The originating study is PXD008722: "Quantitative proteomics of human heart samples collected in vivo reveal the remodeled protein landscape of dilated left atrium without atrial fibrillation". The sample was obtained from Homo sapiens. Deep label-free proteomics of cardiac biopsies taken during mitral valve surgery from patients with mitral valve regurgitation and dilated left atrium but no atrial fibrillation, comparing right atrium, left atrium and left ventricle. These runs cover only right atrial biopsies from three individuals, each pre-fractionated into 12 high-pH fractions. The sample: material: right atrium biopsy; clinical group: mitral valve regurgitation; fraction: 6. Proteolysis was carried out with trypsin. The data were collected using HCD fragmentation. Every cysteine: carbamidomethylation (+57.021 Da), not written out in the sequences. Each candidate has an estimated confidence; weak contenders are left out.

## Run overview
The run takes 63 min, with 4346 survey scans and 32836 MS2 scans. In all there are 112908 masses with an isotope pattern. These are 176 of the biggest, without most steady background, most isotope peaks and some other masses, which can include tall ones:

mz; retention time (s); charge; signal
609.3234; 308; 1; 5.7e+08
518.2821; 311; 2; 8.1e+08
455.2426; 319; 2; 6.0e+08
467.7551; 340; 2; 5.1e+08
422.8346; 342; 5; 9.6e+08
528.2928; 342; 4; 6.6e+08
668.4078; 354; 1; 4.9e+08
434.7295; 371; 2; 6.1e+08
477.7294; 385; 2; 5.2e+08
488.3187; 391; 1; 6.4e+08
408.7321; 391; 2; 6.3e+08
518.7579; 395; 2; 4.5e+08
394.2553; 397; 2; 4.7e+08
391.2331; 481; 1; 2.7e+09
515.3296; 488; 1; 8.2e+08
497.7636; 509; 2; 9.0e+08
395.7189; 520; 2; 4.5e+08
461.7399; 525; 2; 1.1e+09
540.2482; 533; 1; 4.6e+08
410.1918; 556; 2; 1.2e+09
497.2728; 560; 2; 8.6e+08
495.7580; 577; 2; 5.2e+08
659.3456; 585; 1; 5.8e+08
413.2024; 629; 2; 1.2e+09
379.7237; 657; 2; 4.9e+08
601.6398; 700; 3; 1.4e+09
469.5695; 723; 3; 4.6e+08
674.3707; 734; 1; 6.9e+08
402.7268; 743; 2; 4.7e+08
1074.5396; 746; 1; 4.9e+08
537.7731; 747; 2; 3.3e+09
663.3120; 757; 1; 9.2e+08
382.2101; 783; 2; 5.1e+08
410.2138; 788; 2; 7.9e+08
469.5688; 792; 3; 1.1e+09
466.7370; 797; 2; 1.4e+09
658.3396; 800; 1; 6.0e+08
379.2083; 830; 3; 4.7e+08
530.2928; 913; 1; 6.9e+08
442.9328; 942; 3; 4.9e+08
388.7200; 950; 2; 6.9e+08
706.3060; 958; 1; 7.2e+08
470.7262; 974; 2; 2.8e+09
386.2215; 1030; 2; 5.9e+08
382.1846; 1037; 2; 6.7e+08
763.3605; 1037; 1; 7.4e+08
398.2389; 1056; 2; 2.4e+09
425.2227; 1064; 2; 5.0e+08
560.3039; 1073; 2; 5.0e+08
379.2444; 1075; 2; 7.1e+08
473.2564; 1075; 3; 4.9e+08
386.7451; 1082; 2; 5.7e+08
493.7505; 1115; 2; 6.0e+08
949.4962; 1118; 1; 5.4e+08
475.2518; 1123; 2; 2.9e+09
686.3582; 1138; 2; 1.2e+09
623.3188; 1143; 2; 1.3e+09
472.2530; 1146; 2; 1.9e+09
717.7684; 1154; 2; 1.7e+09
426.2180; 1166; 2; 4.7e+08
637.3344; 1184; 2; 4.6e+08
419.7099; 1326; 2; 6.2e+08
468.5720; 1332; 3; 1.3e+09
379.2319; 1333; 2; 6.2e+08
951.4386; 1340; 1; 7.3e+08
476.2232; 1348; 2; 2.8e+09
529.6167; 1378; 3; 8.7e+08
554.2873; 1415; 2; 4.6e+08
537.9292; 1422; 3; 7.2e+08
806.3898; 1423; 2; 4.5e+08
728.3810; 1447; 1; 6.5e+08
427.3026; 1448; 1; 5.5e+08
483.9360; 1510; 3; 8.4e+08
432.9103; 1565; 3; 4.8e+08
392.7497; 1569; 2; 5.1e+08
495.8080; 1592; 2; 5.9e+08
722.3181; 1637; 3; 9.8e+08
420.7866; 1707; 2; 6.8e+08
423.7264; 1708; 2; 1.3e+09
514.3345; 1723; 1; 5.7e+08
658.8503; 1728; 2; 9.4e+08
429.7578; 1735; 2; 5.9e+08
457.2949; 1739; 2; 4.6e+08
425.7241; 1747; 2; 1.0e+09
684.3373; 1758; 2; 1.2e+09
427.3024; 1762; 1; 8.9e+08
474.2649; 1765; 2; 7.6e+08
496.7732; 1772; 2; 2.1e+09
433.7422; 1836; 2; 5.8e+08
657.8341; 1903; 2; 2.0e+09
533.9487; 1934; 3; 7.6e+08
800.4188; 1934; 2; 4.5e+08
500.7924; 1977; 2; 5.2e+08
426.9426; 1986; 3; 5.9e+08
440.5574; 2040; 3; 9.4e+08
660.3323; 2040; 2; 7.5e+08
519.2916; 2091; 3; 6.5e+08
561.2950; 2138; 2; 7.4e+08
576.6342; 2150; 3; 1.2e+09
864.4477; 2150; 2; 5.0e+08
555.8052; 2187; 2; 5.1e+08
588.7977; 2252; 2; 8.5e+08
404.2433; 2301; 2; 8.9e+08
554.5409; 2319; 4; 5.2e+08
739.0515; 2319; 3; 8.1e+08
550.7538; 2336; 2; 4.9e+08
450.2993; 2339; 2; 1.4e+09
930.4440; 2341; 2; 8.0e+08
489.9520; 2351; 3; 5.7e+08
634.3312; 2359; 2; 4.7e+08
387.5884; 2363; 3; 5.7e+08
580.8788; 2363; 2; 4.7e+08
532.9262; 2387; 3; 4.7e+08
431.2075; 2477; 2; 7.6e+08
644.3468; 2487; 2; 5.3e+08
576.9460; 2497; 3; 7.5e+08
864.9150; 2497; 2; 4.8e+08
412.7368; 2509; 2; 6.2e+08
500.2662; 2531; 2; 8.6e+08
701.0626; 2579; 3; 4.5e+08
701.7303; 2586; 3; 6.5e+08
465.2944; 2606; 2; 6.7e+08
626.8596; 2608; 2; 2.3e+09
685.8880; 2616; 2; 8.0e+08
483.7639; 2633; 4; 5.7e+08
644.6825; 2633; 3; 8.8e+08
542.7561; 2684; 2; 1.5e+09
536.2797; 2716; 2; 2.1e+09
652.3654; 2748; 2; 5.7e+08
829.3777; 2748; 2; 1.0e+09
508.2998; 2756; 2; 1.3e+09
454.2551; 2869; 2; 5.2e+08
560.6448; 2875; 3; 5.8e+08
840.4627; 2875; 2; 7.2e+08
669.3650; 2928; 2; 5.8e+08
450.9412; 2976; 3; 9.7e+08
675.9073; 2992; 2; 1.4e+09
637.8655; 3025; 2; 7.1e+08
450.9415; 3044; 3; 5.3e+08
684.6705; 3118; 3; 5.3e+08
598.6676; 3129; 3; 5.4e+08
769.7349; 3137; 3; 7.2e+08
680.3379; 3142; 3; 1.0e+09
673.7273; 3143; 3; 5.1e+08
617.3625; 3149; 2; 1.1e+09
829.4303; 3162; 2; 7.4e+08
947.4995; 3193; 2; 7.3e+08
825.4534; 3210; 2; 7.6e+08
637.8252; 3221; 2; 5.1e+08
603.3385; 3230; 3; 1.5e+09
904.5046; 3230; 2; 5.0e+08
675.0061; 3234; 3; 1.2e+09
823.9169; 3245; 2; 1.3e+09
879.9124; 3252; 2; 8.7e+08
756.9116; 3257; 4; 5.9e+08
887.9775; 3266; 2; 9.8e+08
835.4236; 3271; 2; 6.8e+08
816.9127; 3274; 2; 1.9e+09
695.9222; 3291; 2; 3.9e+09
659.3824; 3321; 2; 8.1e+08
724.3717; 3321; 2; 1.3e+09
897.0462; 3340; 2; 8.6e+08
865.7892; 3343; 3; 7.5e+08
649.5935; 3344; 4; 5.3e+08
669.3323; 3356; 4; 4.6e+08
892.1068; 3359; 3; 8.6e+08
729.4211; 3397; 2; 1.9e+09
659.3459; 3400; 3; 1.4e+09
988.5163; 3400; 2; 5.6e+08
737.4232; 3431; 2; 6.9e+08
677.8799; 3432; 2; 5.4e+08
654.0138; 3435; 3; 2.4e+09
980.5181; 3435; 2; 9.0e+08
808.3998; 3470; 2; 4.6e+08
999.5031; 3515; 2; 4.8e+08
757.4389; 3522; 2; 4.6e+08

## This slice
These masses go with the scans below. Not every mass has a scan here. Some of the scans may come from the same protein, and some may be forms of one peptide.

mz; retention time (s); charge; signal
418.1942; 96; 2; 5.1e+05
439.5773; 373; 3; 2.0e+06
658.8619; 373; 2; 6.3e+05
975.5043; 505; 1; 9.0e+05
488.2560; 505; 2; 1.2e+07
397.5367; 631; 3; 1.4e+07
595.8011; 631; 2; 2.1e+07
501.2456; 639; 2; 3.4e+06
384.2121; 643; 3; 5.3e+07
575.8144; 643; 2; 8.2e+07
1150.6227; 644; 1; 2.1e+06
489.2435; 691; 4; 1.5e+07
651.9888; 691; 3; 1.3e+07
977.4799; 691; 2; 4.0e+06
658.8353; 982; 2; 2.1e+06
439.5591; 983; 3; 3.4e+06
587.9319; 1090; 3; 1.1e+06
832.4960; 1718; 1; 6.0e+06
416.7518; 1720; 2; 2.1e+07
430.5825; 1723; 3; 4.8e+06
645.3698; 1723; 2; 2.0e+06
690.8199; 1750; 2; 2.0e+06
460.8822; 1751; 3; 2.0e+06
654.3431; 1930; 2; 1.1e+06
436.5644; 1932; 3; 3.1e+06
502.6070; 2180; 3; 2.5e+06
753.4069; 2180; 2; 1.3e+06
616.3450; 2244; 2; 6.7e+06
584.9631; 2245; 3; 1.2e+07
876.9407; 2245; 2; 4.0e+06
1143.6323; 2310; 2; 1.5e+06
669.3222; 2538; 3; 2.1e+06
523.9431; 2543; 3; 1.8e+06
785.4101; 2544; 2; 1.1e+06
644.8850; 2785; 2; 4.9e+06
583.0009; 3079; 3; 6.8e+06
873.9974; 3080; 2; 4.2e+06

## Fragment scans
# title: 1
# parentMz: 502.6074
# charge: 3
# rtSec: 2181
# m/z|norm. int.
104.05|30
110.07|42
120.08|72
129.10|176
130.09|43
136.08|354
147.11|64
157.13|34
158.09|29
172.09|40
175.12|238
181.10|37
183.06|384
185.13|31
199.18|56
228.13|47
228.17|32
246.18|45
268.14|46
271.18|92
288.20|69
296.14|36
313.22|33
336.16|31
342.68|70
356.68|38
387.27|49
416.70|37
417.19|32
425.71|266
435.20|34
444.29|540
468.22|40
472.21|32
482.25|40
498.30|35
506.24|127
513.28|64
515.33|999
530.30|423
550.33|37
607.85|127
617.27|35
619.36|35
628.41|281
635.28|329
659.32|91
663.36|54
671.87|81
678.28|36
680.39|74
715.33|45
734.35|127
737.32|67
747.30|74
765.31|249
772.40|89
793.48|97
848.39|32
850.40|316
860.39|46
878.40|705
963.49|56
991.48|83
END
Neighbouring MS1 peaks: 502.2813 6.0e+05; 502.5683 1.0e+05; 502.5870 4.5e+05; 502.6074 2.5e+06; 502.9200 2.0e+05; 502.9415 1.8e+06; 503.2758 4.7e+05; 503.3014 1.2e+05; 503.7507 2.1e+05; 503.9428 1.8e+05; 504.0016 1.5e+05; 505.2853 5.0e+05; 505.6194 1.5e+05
Suggested sequence: YQDRDSLIAGVIR (0.99)
Source protein: TBC1 domain family member 17 (TBC1D17, Q9HA65)
Peak identities:
136.08	Imm-Y
157.13	int IA-CO
158.09	y1-NH3+
175.12	y1+
185.13	int IA
228.13	int AGV
271.18	y2-NH3+
288.20	y2+
387.27	y3+
444.29	y4+
498.30	y5-NH3+
515.33	y5+
550.33	y10++
607.85	y11++
628.41	y6+
663.36	y12-NH3++
671.87	y12++
678.28	b5+
737.32	a6+
747.30	b6-H2O+
765.31	b6+
850.40	a7+
860.39	b7-H2O+
878.40	b7+
963.49	a8+
991.48	b8+
Likely interfering peptide: VKEGMNIVEAMER/3 at m/z 502.59, with b2+ 228.17, y4+ 506.24, y5+ 635.28, b6+ 659.32, y6+ 734.35, b7+ 772.40

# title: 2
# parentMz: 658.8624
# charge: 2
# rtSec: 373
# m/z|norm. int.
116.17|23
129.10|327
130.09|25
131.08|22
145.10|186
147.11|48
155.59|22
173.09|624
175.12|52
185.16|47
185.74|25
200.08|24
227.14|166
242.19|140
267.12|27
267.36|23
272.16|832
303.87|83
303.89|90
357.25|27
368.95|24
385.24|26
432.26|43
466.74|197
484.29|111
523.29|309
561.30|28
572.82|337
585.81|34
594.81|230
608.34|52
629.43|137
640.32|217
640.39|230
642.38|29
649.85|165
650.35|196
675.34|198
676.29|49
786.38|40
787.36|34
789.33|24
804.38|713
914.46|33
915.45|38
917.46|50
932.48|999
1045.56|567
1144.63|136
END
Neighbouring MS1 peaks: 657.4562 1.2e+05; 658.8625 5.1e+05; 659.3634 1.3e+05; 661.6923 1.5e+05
Suggested sequence: TAVIKENEREK (0.99)
Source protein: STE20-like serine/threonine-protein kinase (SLK, Q9H2G2)
Peak identities:
129.10	y1-H2O+
130.09	y1-NH3+
145.10	a2+
147.11	y1+
173.09	b2+
242.19	int IK
272.16	b3+
357.25	a4+
385.24	b4+
432.26	y3+
466.74	y7++
523.29	y8++
561.30	y4+
572.82	y9++
585.81	b10++
608.34	y10++
642.38	b6+
649.85	parent-H2O++
650.35	parent-NH3++
675.34	y5+
786.38	y6-H2O+
787.36	y6-NH3+
804.38	y6+
914.46	y7-H2O+
915.45	y7-NH3+
932.48	y7+
1045.56	y8+
1144.63	y9+

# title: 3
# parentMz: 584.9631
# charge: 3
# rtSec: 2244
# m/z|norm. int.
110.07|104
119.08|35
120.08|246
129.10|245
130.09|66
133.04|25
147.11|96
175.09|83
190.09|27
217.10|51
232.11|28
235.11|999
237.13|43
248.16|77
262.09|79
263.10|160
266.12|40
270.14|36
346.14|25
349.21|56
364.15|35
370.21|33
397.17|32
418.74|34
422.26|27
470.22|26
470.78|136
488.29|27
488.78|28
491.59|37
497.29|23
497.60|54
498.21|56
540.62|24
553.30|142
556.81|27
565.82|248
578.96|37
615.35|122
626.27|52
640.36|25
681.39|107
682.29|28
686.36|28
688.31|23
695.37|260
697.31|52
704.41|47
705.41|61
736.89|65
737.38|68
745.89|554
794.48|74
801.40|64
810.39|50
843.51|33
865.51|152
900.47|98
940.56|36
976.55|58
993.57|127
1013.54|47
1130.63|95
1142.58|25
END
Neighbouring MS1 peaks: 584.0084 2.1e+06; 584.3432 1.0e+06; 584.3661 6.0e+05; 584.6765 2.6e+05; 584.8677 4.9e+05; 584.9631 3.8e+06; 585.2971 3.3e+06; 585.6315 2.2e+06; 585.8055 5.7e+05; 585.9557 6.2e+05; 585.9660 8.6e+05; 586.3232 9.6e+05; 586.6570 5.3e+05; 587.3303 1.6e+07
Suggested sequence: DFTCVHQALKGFTTK (0.99)
Source protein: Plasma protease C1 inhibitor (SERPING1, P05155)
Peak identities:
110.07	Imm-H
120.08	Imm-F
129.10	y1-H2O+
130.09	y1-NH3+
133.04	Imm-C(cam)
147.11	y1+
235.11	a2+
237.13	int VH
248.16	y2+
262.09	int TC
263.10	b2+
266.12	int HQ
346.14	b3-H2O+
349.21	y3+
364.15	b3+
397.17	int CVH
488.29	y9-H2O++
488.78	y9-NH3++
497.29	y9++
497.60	y13+++
498.21	int TCVH
553.30	y5+
556.81	y10-H2O++
565.82	y10++
578.96	parent-H2O+++
615.35	y11++
681.39	y6+
686.36	y12-H2O++
695.37	y12++
736.89	y13-H2O++
737.38	y13-NH3++
745.89	y13++
794.48	y7+
865.51	y8+
976.55	y9-NH3+
993.57	y9+
1130.63	y10+

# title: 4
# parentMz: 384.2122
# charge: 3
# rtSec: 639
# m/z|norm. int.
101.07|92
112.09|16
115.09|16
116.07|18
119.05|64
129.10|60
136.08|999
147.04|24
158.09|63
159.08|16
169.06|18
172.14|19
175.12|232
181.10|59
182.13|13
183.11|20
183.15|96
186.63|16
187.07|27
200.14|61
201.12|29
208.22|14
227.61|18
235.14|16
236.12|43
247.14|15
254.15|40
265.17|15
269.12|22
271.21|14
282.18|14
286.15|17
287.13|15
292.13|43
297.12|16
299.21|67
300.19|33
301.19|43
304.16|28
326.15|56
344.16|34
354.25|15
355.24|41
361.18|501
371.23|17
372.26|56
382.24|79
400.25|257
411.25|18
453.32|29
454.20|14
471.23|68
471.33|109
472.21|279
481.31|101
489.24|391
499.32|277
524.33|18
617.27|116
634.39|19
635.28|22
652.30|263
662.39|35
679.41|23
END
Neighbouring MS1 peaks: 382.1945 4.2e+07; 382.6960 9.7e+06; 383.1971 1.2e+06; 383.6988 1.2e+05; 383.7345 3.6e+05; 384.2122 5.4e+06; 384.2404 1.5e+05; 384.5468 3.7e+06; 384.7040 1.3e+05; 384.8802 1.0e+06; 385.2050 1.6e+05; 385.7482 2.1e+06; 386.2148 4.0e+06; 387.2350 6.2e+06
Suggested sequence: KATVVYQGER (0.99)
Source protein: Beta-2-glycoprotein 1 (APOH, P02749)
Peak identities:
101.07	Imm-Q
112.09	Imm-R-NH3
136.08	Imm-Y
158.09	y1-NH3+
159.08	int GE-CO
169.06	int GE-H2O
172.14	a2+
175.12	y1+
181.10	y3++
182.13	b2-H2O+
183.11	b2-NH3+
187.07	int GE
200.14	b2+
201.12	int TV
236.12	y4-H2O++
282.18	int TVV-H2O
286.15	y2-H2O+
287.13	y2-NH3+
292.13	int YQ
300.19	int TVV
301.19	b3+
304.16	y2+
344.16	y3-NH3+
361.18	y3+
371.23	int ATVV
372.26	a4+
382.24	b4-H2O+
400.25	b4+
471.23	y4-H2O+
471.33	a5+
472.21	y4-NH3+
481.31	b5-H2O+
489.24	y4+
499.32	b5+
634.39	a6+
635.28	y5-NH3+
652.30	y5+
662.39	b6+

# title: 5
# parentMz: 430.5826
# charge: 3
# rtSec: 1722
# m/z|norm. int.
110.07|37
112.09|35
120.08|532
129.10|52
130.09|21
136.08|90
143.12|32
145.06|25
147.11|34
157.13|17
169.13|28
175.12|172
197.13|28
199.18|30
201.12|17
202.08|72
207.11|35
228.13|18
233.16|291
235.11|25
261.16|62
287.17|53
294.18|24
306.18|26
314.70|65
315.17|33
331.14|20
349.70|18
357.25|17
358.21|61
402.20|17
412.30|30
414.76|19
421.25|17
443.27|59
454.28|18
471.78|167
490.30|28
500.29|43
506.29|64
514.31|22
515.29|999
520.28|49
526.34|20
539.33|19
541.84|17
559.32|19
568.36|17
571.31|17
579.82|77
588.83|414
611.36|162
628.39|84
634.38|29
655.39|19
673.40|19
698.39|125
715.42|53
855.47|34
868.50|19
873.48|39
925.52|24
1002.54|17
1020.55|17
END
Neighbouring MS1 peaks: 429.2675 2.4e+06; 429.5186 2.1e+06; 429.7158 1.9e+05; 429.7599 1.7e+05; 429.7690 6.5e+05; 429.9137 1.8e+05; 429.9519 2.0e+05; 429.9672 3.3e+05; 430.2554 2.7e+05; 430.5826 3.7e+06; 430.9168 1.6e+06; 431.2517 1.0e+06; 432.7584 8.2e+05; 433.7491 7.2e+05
Suggested sequence: IFSGGLSPSLRR (0.99)
Source protein: TBC1 domain family member 17 (TBC1D17, Q9HA65)
Peak identities:
112.09	Imm-R-NH3
120.08	Imm-F
145.06	int SG
175.12	y1+
201.12	int LS
202.08	int SGG
207.11	int FS-CO
228.13	int GGL
233.16	a2+
235.11	int FS
261.16	b2+
306.18	y5-NH3++
314.70	y5++
315.17	int SGGL
349.70	y6-NH3++
358.21	y6++
414.76	y7++
443.27	y8++
454.28	int PSLR
471.78	y9++
506.29	y10-H2O++
514.31	y4-NH3+
515.29	y10++
579.82	y11-H2O++
588.83	y11++
611.36	y5-NH3+
628.39	y5+
698.39	y6-NH3+
715.42	y6+
868.50	y8-NH3+
925.52	y9-NH3+

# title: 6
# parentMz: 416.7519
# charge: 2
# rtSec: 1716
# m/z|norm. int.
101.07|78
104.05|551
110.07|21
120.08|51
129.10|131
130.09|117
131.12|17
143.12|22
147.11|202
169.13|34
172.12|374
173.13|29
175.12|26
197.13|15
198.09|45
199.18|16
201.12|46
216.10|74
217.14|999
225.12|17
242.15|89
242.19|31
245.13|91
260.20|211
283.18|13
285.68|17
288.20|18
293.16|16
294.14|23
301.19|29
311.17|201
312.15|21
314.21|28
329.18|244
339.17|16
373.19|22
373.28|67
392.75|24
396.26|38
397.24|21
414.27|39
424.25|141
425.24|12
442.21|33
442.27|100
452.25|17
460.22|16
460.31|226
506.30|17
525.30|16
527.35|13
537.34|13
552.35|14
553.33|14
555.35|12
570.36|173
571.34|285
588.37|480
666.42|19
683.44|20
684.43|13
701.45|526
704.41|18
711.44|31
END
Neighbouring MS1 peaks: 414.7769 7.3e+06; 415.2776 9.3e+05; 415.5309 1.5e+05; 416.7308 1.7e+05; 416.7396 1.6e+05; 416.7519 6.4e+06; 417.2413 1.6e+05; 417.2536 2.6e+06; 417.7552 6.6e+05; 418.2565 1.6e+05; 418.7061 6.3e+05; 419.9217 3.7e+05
Suggested sequence: MLQSIIK (0.95)
Source protein: ATP synthase F(0) complex subunit j, mitochondrial (ATP5MJ, P56378) (or a close relative)
Peak identities:
101.07	Imm-Q
104.05	Imm-M
129.10	y1-H2O+
130.09	y1-NH3+
147.11	y1+
173.13	int SI-CO
198.09	int QS-H2O
201.12	int SI
216.10	int QS
217.14	a2+
242.15	int LQ
242.19	y2-H2O+
245.13	b2+
260.20	y2+
285.68	y5-H2O++
311.17	int LQS-H2O
314.21	int SII
329.18	int LQS
373.19	b3+
373.28	y3+
442.21	b4-H2O+
442.27	int LQSI
460.22	b4+
460.31	y4+
570.36	y5-H2O+
571.34	y5-NH3+
588.37	y5+
683.44	y6-H2O+
684.43	y6-NH3+
701.45	y6+

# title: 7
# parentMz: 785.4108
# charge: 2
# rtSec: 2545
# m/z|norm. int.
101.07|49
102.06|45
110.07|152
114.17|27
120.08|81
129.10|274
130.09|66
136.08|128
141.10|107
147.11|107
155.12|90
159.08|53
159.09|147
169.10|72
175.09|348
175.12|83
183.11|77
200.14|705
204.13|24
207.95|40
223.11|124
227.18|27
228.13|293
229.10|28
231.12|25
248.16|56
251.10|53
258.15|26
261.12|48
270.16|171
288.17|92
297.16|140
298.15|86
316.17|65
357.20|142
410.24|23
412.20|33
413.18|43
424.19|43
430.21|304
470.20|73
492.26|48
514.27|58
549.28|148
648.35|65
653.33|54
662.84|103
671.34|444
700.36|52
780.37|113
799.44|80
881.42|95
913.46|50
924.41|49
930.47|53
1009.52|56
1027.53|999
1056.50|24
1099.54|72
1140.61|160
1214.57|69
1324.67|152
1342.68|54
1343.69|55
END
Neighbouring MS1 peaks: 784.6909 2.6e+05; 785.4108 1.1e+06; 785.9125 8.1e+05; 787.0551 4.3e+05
Suggested sequence: NIW[Oxidation]IPMKPYYTK (0.90)
Source protein: ATP synthase F(0) complex subunit j, mitochondrial (ATP5MJ, P56378)
Peak identities:
129.10	y1-H2O+
130.09	y1-NH3+
136.08	Imm-Y
147.11	y1+
159.09	Imm-W
200.14	a2+
228.13	b2+
229.10	int PM
248.16	y2+
261.12	int PY
288.17	int IW[Oxidation]-CO
316.17	int IW[Oxidation]
357.20	int PMK
412.20	b3-H2O+
413.18	b3-NH3+
424.19	int PYY
430.21	b3+
514.27	y8++
653.33	y5-H2O+
662.84	y10-H2O++
671.34	y5+
780.37	int PMKPYY
799.44	y6+
930.47	y7+
1009.52	y8-H2O+
1027.53	y8+
1140.61	y9+
1324.67	y10-H2O+
1342.68	y10+
1343.69	y10+ iso1

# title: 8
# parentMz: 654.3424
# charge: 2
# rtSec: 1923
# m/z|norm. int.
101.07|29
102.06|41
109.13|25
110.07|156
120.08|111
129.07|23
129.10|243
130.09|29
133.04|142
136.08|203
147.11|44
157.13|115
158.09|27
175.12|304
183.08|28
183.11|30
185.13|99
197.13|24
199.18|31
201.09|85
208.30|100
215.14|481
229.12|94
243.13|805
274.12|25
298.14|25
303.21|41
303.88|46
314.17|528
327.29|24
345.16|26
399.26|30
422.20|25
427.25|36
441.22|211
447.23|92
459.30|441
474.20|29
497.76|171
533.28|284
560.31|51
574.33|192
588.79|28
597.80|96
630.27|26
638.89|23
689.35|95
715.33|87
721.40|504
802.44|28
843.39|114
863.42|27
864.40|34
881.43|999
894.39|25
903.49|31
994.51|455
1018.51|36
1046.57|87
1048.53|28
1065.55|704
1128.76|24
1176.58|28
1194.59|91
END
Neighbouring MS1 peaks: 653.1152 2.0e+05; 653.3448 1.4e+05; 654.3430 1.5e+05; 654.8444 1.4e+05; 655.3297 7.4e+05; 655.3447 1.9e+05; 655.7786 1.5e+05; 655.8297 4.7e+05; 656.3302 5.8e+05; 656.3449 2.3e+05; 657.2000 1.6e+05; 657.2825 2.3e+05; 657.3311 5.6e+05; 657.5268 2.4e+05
Suggested sequence: LEALCFDGVKR (0.99)
Source protein: Eukaryotic translation initiation factor 1A, Y-chromosomal (EIF1AY, O14602)
Peak identities:
102.06	Imm-E
120.08	Imm-F
133.04	Imm-C(cam)
157.13	int AL-CO
158.09	y1-NH3+
175.12	y1+
183.08	int EA-H2O
185.13	int AL
201.09	int EA
215.14	a2+
243.13	b2+
274.12	int LC
303.21	y2+
314.17	b3+
345.16	int ALC
399.26	a4+
427.25	b4+
441.22	y7++
459.30	y4+
474.20	int EALC
497.76	y8++
533.28	y9++
574.33	y5+
588.79	y10-H2O++
597.80	y10++
721.40	y6+
863.42	y7-H2O+
864.40	y7-NH3+
881.43	y7+
994.51	y8+
1048.53	y9-NH3+
1065.55	y9+
1176.58	y10-H2O+
1194.59	y10+

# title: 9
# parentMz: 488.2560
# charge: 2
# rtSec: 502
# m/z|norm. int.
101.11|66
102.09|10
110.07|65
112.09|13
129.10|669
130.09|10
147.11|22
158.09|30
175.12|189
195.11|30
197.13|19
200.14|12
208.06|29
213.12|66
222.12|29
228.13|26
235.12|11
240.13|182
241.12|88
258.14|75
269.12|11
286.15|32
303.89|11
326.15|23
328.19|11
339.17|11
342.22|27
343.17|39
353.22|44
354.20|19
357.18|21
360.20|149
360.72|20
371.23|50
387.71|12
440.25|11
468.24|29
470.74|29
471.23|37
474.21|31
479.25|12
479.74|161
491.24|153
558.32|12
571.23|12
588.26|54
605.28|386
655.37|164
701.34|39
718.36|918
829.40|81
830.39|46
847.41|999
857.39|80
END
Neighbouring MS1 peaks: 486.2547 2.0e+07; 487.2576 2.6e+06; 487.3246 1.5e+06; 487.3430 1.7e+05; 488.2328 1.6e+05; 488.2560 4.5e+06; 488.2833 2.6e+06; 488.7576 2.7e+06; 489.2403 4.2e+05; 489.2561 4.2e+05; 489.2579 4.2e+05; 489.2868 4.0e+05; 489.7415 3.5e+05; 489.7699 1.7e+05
Suggested sequence: KELNMGQR (0.99)
Source protein: Medium-chain specific acyl-CoA dehydrogenase, mitochondrial (ACADM, P11310)
Peak identities:
101.11	a1+
112.09	Imm-R-NH3
158.09	y1-NH3+
175.12	y1+
200.14	int LN-CO
228.13	int LN
240.13	b2-H2O+
241.12	b2-NH3+
258.14	b2+
286.15	y2-NH3+
339.17	int ELN-H2O
343.17	y3-NH3+
353.22	b3-H2O+
354.20	b3-NH3+
357.18	int ELN
360.20	y3+
371.23	b3+
468.24	b4-NH3+
474.21	y4-NH3+
479.25	parent-H2O++
479.74	parent-NH3++
491.24	y4+
588.26	y5-NH3+
605.28	y5+
701.34	y6-NH3+
718.36	y6+
829.40	y7-H2O+
830.39	y7-NH3+
847.41	y7+

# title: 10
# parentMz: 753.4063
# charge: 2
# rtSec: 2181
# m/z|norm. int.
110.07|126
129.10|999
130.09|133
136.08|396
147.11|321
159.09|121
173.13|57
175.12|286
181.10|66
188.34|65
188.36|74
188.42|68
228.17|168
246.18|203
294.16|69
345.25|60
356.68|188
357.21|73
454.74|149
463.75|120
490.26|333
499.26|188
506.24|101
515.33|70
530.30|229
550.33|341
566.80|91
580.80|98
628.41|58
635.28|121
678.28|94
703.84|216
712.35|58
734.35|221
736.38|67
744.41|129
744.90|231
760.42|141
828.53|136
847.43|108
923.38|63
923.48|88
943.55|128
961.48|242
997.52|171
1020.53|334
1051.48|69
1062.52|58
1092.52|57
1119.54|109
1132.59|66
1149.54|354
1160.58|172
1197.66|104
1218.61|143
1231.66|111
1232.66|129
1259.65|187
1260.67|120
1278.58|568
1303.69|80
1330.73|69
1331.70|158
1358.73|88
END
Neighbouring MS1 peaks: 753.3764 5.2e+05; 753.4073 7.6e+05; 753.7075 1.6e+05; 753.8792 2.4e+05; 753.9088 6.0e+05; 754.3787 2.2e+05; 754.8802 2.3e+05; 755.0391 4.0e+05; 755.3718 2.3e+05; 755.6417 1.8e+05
Same neutral mass as scan 1, at another charge and at about the same time. Shared peaks include that scan's b5+, y1+, y5+, y6+ and y10++.
Suggested sequence: YQDRDSLIAGVIR (0.99)
Source protein: TBC1 domain family member 17 (TBC1D17, Q9HA65)
Peak identities:
136.08	Imm-Y
175.12	y1+
515.33	y5+
550.33	y10++
628.41	y6+
678.28	b5+
744.41	parent-H2O++
744.90	parent-NH3++
828.53	y8+
943.55	y9+
1062.52	b9+
1119.54	b10+
1197.66	y11-NH3+
1218.61	b11+
1303.69	a12+
1331.70	b12+
Likely interfering peptide: VKEGMNIVEAMER/2 at m/z 753.38, with b2+ 228.17, b3+ 357.21, y4+ 506.24, y5+ 635.28, y6+ 734.35, y7+ 847.43, y8+ 961.48, y9+ 1092.52, y10+ 1149.54, y11+ 1278.58

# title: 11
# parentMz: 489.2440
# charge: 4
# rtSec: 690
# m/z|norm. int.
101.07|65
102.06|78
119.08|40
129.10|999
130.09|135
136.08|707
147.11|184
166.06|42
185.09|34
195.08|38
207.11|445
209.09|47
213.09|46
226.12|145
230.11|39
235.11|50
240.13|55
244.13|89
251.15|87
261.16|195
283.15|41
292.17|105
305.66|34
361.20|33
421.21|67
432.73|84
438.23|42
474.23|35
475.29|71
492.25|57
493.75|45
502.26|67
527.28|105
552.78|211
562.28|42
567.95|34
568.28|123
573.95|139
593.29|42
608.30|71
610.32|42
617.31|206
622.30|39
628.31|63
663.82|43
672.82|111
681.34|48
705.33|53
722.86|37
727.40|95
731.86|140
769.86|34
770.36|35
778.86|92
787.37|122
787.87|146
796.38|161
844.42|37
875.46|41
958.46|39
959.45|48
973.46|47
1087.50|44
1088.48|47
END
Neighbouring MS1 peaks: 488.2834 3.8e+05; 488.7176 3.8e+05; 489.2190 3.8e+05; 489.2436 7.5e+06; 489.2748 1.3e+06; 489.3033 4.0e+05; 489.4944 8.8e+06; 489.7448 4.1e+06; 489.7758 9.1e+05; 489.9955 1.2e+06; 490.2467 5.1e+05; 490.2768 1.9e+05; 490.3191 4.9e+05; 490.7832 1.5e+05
Suggested sequence: AYKETQETQERDTLNK (0.99)
Source protein: Translation initiation factor IF-3, mitochondrial (MTIF3, Q9H2K0)
Peak identities:
101.07	Imm-Q
102.06	Imm-E
129.10	y1-H2O+
130.09	y1-NH3+
136.08	Imm-Y
147.11	y1+
207.11	a2+
230.11	int TQ
235.11	b2+
244.13	y2-NH3+
261.16	y2+
292.17	int YK
421.21	int YKE
438.23	y7++
474.23	b4-H2O+
475.29	y4+
492.25	b4+
493.75	y8-NH3++
502.26	y8++
552.78	y9++
573.95	y14+++
593.29	b5+
608.30	y10-H2O++
617.31	y10++
628.31	y15+++
672.82	y11-NH3++
681.34	y11++
722.86	y12-H2O++
731.86	y12++
787.37	y13-H2O++
787.87	y13-NH3++
796.38	y13++
875.46	y7+

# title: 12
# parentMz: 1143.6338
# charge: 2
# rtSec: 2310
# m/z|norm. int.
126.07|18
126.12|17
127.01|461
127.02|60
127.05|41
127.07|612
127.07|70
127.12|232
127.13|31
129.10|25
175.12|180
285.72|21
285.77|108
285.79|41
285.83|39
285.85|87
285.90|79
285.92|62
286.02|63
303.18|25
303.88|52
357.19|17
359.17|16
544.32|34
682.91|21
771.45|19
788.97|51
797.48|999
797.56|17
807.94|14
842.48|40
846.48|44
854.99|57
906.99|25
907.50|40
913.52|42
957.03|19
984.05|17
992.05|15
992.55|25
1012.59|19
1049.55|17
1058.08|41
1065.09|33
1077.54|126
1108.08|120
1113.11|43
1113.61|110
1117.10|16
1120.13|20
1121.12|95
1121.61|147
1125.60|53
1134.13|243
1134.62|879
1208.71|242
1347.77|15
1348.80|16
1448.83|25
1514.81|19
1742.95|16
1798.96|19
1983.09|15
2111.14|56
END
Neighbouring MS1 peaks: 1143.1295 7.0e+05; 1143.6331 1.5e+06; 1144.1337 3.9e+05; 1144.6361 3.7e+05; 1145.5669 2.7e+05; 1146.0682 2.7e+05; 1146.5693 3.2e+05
Suggested sequence: VAMGAFDKTRPVVAAGAVGLAQR isolated at M+1 (0.99)
Source protein: Medium-chain specific acyl-CoA dehydrogenase, mitochondrial (ACADM, P11310)
Peak identities:
175.12	y1+
303.18	y2+
357.19	y3-NH3+
359.17	b4+
544.32	y5+
682.91	y14++
771.45	y8+
788.97	y16-NH3++
797.48	y16++
842.48	y9+
846.48	y17-NH3++
854.99	y17++
913.52	y10+
984.05	y20-NH3++
992.05	b21++
992.55	y20++
1012.59	y11+
1049.55	y21-NH3++
1058.08	y21++
1077.54	b10+
1134.13	parent-H2O++
1134.62	parent-NH3++
1208.71	y13+
1347.77	y14-NH3+
1448.83	y15-NH3+
1514.81	b15+
1798.96	b19+
1983.09	b21+
2111.14	b22+

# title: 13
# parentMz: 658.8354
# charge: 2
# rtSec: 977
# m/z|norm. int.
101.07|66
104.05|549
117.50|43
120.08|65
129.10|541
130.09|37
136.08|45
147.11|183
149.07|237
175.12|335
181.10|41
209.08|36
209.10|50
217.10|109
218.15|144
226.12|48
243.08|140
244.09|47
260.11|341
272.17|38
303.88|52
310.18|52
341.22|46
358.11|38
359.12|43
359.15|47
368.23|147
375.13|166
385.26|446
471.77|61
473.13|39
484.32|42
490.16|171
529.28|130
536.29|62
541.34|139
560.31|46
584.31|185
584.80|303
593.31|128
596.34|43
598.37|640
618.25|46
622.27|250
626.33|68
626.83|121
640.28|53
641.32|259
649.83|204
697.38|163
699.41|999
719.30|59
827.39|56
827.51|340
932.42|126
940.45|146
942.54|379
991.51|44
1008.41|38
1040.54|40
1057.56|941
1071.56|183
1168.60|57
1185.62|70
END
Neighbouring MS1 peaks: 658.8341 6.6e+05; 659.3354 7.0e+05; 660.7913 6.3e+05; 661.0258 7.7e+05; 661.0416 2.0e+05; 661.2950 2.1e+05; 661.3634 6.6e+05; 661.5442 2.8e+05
Suggested sequence: MQDDKTGGVPIR (0.99)
Source protein: Regulator of G-protein signaling 6 (RGS6, P49758)
Peak identities:
101.07	Imm-Q
104.05	Imm-M
175.12	y1+
243.08	b2-NH3+
244.09	int QD
260.11	b2+
358.11	b3-NH3+
359.12	int QDD
359.15	int DDK
368.23	y3-NH3+
375.13	b3+
385.26	y3+
471.77	y9++
473.13	b4-NH3+
484.32	y4+
490.16	b4+
529.28	y10++
541.34	y5+
584.31	y11-H2O++
584.80	y11-NH3++
593.31	y11++
598.37	y6+
618.25	b5+
649.83	parent-H2O++
699.41	y7+
719.30	b6+
827.51	y8+
932.42	b9+
942.54	y9+
1040.54	y10-NH3+
1057.56	y10+
1168.60	y11-NH3+
1185.62	y11+

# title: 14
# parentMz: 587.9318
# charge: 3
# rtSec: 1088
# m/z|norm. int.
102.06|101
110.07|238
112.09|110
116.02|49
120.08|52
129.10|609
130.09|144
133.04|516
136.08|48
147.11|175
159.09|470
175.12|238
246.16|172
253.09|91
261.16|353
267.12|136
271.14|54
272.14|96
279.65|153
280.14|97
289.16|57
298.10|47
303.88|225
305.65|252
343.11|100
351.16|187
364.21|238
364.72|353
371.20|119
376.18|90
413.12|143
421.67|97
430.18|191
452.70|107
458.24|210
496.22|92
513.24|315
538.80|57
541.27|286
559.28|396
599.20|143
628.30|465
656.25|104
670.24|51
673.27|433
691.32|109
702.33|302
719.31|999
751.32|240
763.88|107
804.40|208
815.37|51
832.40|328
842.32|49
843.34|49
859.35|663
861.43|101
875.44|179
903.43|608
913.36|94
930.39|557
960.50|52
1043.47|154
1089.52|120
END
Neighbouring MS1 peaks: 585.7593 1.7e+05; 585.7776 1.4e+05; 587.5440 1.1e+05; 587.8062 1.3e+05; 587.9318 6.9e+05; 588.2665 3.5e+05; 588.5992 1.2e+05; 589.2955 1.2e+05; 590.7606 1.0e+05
Suggested sequence: RETATCLAWCHDNK (0.99)
Source protein: E3 ubiquitin-protein transferase MAEA (MAEA, Q7L5Y9)
Peak identities:
102.06	Imm-E
110.07	Imm-H
112.09	Imm-R-NH3
129.10	y1-H2O+
130.09	y1-NH3+
133.04	Imm-C(cam)
147.11	y1+
159.09	Imm-W
253.09	int HD
261.16	y2+
271.14	b5-H2O++
280.14	b5++
298.10	int CH
351.16	b6-H2O++
376.18	y3+
413.12	int CHD
421.67	y6-NH3++
430.18	y6++
458.24	b4+
496.22	y4-NH3+
513.24	y4+
541.27	b5-H2O+
559.28	b5+
599.20	int WCHD
656.25	y5-NH3+
673.27	y5+
691.32	a6+
719.31	b6+
751.32	b12++
804.40	a7+
815.37	b7-NH3+
832.40	b7+
842.32	y6-NH3+
859.35	y6+
875.44	a8+
903.43	b8+
913.36	y7-NH3+
930.39	y7+
1043.47	y8+
1089.52	b9+

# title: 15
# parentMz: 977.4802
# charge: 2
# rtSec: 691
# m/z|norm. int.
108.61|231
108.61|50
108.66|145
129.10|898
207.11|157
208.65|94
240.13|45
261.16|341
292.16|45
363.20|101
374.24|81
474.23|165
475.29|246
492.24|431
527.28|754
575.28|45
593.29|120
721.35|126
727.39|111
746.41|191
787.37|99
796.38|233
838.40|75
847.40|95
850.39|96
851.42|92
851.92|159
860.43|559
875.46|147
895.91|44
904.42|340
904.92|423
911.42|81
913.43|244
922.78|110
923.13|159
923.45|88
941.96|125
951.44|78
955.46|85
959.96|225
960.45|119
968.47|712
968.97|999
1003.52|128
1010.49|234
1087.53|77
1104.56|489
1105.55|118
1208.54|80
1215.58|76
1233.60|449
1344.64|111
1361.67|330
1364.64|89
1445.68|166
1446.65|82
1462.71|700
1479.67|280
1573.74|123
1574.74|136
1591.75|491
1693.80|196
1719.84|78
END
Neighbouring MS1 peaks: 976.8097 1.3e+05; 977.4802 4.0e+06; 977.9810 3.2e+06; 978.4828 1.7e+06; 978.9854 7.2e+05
Same neutral mass as scan 11, in a different charge state and at about the same time. The peaks in common include scan 11's b4+, b5+, y2+, y4+, y7+ and y13++.
Suggested sequence: AYKETQETQERDTLNK (0.99)
Source protein: Translation initiation factor IF-3, mitochondrial (MTIF3, Q9H2K0)
Peak identities:
129.10	y1-H2O+
207.11	a2+
261.16	y2+
292.16	int YK
363.20	b3+
374.24	y3+
474.23	b4-H2O+
475.29	y4+
492.24	b4+
575.28	b5-H2O+
593.29	b5+
721.35	b6+
746.41	y6+
787.37	y13-H2O++
796.38	y13++
838.40	b14-H2O++
847.40	b14++
850.39	b7+
851.42	y14-H2O++
851.92	y14-NH3++
860.43	y14++
875.46	y7+
895.91	b15-NH3++
904.42	b15++
904.92	b15++ iso1
941.96	y15++
951.44	b8+
968.47	parent-H2O++
968.97	parent-NH3++
1003.52	y8+
1087.53	y9-NH3+
1104.56	y9+
1208.54	b10+
1233.60	y10+
1344.64	y11-NH3+
1361.67	y11+
1364.64	b11+
1445.68	y12-NH3+
1462.71	y12+
1479.67	b12+
1573.74	y13-H2O+
1574.74	y13-NH3+
1591.75	y13+
1693.80	b14+
1719.84	y14+

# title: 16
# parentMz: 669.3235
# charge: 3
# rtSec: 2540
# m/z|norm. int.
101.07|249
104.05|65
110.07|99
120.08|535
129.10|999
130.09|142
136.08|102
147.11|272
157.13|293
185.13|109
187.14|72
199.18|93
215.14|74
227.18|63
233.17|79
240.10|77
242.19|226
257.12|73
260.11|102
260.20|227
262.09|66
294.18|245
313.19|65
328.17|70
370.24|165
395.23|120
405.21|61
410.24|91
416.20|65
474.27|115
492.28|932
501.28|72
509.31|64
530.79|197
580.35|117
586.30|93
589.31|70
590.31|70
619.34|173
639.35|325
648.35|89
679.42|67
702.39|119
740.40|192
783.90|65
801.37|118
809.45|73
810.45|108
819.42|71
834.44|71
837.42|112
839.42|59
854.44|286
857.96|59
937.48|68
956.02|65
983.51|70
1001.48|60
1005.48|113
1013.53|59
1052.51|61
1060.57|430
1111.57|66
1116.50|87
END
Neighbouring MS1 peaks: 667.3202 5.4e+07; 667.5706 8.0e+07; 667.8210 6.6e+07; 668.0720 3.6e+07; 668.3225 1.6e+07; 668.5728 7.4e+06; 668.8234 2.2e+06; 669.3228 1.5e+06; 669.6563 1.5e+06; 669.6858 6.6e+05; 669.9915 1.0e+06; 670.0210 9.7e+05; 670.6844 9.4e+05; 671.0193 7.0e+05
Suggested sequence: LKQMFGNADM[Oxidation]NTFPTFK (0.99)
Source protein: ATP synthase peripheral stalk subunit F6, mitochondrial (ATP5PF, P18859)
Peak identities:
101.07	Imm-Q
104.05	Imm-M
120.08	Imm-F
129.10	y1-H2O+
130.09	y1-NH3+
147.11	y1+
242.19	b2+
260.11	int QM
262.09	int M[Oxidation]N
294.18	y2+
370.24	b3+
395.23	y3+
474.27	y4-H2O+
492.28	y4+
501.28	b4+
639.35	y5+
648.35	b5+
740.40	y6+
819.42	b7+
837.42	y7-NH3+
854.44	y7+
937.48	y8-CH4SO+
1001.48	y8+
1005.48	b9+
1116.50	y9+

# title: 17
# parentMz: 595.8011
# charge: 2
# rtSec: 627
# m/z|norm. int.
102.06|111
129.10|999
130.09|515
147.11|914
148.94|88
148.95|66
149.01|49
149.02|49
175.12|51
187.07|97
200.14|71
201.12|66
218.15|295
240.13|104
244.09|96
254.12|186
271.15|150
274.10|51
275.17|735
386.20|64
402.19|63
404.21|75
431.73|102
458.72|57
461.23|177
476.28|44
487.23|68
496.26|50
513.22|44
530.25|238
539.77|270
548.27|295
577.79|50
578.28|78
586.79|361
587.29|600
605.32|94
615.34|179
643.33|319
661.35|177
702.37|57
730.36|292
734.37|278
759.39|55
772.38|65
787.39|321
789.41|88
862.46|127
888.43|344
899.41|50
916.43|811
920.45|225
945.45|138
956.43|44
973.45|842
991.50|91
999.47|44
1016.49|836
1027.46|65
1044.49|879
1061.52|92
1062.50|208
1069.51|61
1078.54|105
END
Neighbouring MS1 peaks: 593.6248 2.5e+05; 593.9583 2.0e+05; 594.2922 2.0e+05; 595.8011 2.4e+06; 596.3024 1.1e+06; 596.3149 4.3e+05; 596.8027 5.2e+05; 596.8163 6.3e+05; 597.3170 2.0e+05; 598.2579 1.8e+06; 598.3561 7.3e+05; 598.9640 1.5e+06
Suggested sequence: NRMQLSGEGAK (0.99)
Source protein: Mitochondrial 2-oxoglutarate/malate carrier protein (SLC25A11, Q02978)
Peak identities:
102.06	Imm-E
129.10	y1-H2O+
130.09	y1-NH3+
147.11	y1+
187.07	int GE
200.14	y2-H2O+
201.12	y2-NH3+
218.15	y2+
244.09	int GEG
254.12	b2-NH3+
271.15	b2+
274.10	int SGE
275.17	y3+
386.20	y4-H2O+
402.19	b3+
404.21	y4+
458.72	b8++
461.23	y5+
487.23	b9++
513.22	b4-NH3+
530.25	b4+
548.27	y6+
586.79	parent-H2O++
587.29	parent-NH3++
615.34	a5+
643.33	b5+
661.35	y7+
702.37	a6+
730.36	b6+
759.39	a7+
772.38	y8-NH3+
787.39	b7+
789.41	y8+
888.43	a8+
899.41	b8-NH3+
916.43	b8+
920.45	y9+
945.45	a9+
956.43	b9-NH3+
973.45	b9+
1016.49	a10+
1027.46	b10-NH3+
1044.49	b10+

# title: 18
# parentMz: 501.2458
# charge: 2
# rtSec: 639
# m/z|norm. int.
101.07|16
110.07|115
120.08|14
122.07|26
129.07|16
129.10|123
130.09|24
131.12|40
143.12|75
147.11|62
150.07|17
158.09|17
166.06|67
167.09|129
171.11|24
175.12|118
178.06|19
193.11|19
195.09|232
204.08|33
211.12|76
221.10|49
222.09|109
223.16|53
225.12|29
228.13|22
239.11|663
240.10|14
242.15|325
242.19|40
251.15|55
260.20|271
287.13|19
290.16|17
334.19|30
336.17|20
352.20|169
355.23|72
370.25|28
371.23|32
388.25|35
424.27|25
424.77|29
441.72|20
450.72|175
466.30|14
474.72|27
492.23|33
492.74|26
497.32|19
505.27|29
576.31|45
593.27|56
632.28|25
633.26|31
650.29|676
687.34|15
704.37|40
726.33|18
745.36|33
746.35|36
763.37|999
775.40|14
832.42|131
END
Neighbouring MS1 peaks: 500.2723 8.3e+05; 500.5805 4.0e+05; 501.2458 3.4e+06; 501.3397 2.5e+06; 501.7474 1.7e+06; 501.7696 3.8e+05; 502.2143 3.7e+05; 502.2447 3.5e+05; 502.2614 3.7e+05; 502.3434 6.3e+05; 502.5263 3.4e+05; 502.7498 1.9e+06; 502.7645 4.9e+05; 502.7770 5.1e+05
Suggested sequence: THLGTGMER (0.99)
Source protein: Focal adhesion kinase 1 (PTK2, Q05397)
Peak identities:
110.07	Imm-H
143.12	int LG-CO
158.09	y1-NH3+
171.11	int LG
175.12	y1+
211.12	a2+
221.10	b2-H2O+
223.16	int HL-CO
239.11	b2+
251.15	int HL
287.13	y2-NH3+
334.19	b3-H2O+
352.20	b3+
441.72	y8-H2O++
450.72	y8++
492.23	y4+
593.27	y5+
632.28	y6-H2O+
633.26	y6-NH3+
650.29	y6+
745.36	y7-H2O+
746.35	y7-NH3+
763.37	y7+

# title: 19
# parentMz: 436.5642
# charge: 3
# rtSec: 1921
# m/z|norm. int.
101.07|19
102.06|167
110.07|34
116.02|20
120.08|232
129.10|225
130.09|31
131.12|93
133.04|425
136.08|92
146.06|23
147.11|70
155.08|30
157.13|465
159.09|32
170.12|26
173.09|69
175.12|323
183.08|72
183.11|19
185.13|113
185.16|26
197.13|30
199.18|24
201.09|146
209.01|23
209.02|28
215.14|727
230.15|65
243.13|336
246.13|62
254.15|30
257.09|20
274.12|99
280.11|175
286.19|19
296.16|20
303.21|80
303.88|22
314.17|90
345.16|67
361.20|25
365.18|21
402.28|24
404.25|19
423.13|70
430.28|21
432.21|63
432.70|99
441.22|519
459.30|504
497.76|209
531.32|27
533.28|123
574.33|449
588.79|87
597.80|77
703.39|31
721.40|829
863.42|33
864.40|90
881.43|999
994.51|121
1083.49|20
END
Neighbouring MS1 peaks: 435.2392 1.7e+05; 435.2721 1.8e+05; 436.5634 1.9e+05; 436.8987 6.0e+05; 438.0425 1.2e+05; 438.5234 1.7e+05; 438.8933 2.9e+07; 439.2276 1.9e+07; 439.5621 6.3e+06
Same neutral mass as scan 8, in a different charge state and at about the same time. Recurring here: that scan's y5+, y6+, y7+, y7++, y8+, y8++, y9++ and y10++.
Suggested sequence: LEALCFDGVKR (0.99)
Source protein: Eukaryotic translation initiation factor 1A, Y-chromosomal (EIF1AY, O14602)
Peak identities:
102.06	Imm-E
120.08	Imm-F
133.04	Imm-C(cam)
157.13	int AL-CO
173.09	int EA-CO
175.12	y1+
183.08	int EA-H2O
185.13	int AL
201.09	int EA
215.14	a2+
230.15	y4++
243.13	b2+
246.13	int LC-CO
274.12	int LC
286.19	y2-NH3+
296.16	b3-H2O+
303.21	y2+
314.17	b3+
345.16	int ALC
361.20	y6++
402.28	y3+
423.13	int CFD
432.21	y7-H2O++
432.70	y7-NH3++
441.22	y7++
459.30	y4+
497.76	y8++
533.28	y9++
574.33	y5+
588.79	y10-H2O++
597.80	y10++
703.39	y6-H2O+
721.40	y6+
863.42	y7-H2O+
864.40	y7-NH3+
881.43	y7+
994.51	y8+

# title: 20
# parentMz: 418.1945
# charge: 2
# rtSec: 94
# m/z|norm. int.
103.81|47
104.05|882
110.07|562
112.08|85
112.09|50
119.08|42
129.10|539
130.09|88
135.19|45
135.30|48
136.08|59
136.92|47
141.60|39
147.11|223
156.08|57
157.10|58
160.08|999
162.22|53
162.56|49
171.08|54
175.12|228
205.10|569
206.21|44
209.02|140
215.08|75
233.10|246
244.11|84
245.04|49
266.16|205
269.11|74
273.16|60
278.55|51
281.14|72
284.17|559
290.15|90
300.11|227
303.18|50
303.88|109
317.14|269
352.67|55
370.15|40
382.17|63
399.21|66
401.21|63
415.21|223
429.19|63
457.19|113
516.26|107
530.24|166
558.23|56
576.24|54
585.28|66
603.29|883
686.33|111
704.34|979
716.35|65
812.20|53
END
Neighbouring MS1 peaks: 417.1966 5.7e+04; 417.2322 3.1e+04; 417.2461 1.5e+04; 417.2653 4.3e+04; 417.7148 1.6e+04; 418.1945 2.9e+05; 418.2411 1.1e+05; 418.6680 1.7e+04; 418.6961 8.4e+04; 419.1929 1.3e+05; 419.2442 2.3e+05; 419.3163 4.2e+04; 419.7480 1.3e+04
Suggested sequence: MTSTMHK (0.99)
Source protein: Bridge-like lipid transfer protein family member 3A (BLTP3A, Q6BDS2)
Peak identities:
104.05	Imm-M
110.07	Imm-H
129.10	y1-H2O+
130.09	y1-NH3+
147.11	y1+
205.10	a2+
215.08	b2-H2O+
233.10	b2+
266.16	y2-H2O+
269.11	int MH
284.17	y2+
352.67	y6++
415.21	y3+
457.19	int STMH
516.26	y4+
585.28	y5-H2O+
603.29	y5+
686.33	y6-H2O+
704.34	y6+

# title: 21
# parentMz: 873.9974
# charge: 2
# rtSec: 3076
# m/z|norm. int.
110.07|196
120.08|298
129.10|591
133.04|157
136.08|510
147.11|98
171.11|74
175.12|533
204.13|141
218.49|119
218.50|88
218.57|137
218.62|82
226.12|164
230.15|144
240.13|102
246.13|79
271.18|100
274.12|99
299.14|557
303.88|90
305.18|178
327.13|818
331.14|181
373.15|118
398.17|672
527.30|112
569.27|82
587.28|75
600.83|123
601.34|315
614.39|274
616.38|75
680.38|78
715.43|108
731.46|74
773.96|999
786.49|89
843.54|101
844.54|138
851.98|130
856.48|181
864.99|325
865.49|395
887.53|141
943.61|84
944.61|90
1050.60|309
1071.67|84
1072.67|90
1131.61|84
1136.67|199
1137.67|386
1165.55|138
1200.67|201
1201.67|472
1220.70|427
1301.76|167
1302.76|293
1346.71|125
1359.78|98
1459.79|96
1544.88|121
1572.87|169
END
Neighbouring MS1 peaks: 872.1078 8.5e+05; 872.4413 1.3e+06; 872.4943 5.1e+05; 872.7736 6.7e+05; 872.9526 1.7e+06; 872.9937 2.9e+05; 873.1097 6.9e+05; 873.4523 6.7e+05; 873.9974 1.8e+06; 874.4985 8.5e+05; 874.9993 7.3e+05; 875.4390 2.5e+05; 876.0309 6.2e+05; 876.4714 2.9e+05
Suggested sequence: AEGLRGIYTGLSAGLLR (0.99)
Source protein: Mitochondrial 2-oxoglutarate/malate carrier protein (SLC25A11, Q02978)
Peak identities:
136.08	Imm-Y
175.12	y1+
271.18	y2-NH3+
527.30	b5+
616.38	y6+
680.38	b7-NH3+
773.96	y15++
786.49	y8+
864.99	parent-H2O++
865.49	parent-NH3++
887.53	y9+
1050.60	y10+
1131.61	b11+
1220.70	y12+
1346.71	b14+
1359.78	y13-NH3+
1459.79	b15+
1544.88	a16+
1572.87	b16+

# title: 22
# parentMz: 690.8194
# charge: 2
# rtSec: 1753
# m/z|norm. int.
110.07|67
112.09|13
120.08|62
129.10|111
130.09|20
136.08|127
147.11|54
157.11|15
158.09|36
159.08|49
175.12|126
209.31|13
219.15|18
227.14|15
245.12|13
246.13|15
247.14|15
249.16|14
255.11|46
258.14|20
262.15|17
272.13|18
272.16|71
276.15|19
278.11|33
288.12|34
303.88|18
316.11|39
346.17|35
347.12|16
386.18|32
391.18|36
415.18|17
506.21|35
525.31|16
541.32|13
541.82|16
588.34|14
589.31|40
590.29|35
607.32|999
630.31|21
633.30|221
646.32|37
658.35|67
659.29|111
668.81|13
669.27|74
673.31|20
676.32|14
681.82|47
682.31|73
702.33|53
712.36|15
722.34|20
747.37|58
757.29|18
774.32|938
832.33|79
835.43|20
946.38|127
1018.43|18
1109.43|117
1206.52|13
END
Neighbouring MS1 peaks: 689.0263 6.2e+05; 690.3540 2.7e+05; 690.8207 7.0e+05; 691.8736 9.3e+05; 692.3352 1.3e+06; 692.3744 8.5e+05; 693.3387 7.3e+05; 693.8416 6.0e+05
Suggested sequence: DRNCLDPFTSR (0.99)
Source protein: Chaperone Ric-8A (RIC8A, Q9NPQ8)
Peak identities:
112.09	Imm-R-NH3
120.08	Imm-F
157.11	y1-H2O+
158.09	y1-NH3+
175.12	y1+
245.12	y2-NH3+
255.11	b2-NH3+
262.15	y2+
272.13	b2+
346.17	y3-NH3+
386.18	b3+
589.31	y5-H2O+
590.29	y5-NH3+
607.32	y5+
633.30	y10++
659.29	b5+
681.82	parent-H2O++
682.31	parent-NH3++
722.34	y6+
757.29	b6-NH3+
774.32	b6+
835.43	y7+
1018.43	b8+
1206.52	b10+

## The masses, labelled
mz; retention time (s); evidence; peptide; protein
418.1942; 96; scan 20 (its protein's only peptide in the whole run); MTSTMHK; BLTP3A (rests on one peptide)
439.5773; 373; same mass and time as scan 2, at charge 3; TAVIKENEREK; SLK
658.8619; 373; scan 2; TAVIKENEREK; SLK
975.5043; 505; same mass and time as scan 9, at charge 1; KELNMGQR; ACADM
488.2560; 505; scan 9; KELNMGQR; ACADM
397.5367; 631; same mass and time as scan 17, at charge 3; NRMQLSGEGAK; SLC25A11
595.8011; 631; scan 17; NRMQLSGEGAK; SLC25A11
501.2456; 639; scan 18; THLGTGMER; PTK2
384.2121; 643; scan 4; KATVVYQGER; APOH
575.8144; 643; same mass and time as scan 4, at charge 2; KATVVYQGER; APOH
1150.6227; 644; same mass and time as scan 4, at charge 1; KATVVYQGER; APOH
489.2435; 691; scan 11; AYKETQETQERDTLNK; MTIF3
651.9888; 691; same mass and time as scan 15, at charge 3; AYKETQETQERDTLNK; MTIF3
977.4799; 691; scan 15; AYKETQETQERDTLNK; MTIF3
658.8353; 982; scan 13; MQDDKTGGVPIR; RGS6
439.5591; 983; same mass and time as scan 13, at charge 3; MQDDKTGGVPIR; RGS6
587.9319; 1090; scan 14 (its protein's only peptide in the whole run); RETATCLAWCHDNK; MAEA (rests on one peptide)
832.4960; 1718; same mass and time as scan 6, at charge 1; MLQSIIK; ATP5MJ (or a close relative)
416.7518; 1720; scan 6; MLQSIIK; ATP5MJ (or a close relative)
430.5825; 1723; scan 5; IFSGGLSPSLRR; TBC1D17
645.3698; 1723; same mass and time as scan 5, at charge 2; IFSGGLSPSLRR; TBC1D17
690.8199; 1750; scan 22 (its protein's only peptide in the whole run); DRNCLDPFTSR; RIC8A (rests on one peptide)
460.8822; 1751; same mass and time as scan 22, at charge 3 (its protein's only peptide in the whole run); DRNCLDPFTSR; RIC8A (rests on one peptide)
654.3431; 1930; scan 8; LEALCFDGVKR; EIF1AY
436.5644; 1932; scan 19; LEALCFDGVKR; EIF1AY
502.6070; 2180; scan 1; YQDRDSLIAGVIR; TBC1D17
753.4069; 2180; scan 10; YQDRDSLIAGVIR; TBC1D17
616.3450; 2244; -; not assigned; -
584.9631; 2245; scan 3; DFTCVHQALKGFTTK; SERPING1
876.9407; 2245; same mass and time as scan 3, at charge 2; DFTCVHQALKGFTTK; SERPING1
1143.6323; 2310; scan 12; VAMGAFDKTRPVVAAGAVGLAQR isolated at M+1; ACADM
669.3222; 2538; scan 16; LKQMFGNADM[Oxidation]NTFPTFK; ATP5PF
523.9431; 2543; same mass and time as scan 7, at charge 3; NIW[Oxidation]IPMKPYYTK; ATP5MJ
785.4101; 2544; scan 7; NIW[Oxidation]IPMKPYYTK; ATP5MJ
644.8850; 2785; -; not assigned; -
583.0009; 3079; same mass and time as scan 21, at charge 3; AEGLRGIYTGLSAGLLR; SLC25A11
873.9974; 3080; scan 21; AEGLRGIYTGLSAGLLR; SLC25A11

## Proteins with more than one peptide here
- Scans 1, 5 and 10: 2 peptides of TBC1 domain family member 17 (TBC1D17, Q9HA65). These scans cover residues 24-36 and 306-317 of its 648 residues.
- Scans 6 and 7: 2 peptides of ATP synthase F(0) complex subunit j, mitochondrial (ATP5MJ, P56378). These scans cover residues 1-19 of its 58 residues. 1 of the peptides could also come from a close relative.
- Scans 9 and 12: 2 peptides of Medium-chain specific acyl-CoA dehydrogenase, mitochondrial (ACADM, P11310). These scans cover residues 236-243 and 272-294 of its 421 residues.
- Scans 17 and 21: 2 peptides of Mitochondrial 2-oxoglutarate/malate carrier protein (SLC25A11, Q02978). These scans cover residues 47-57 and 74-90 of its 314 residues.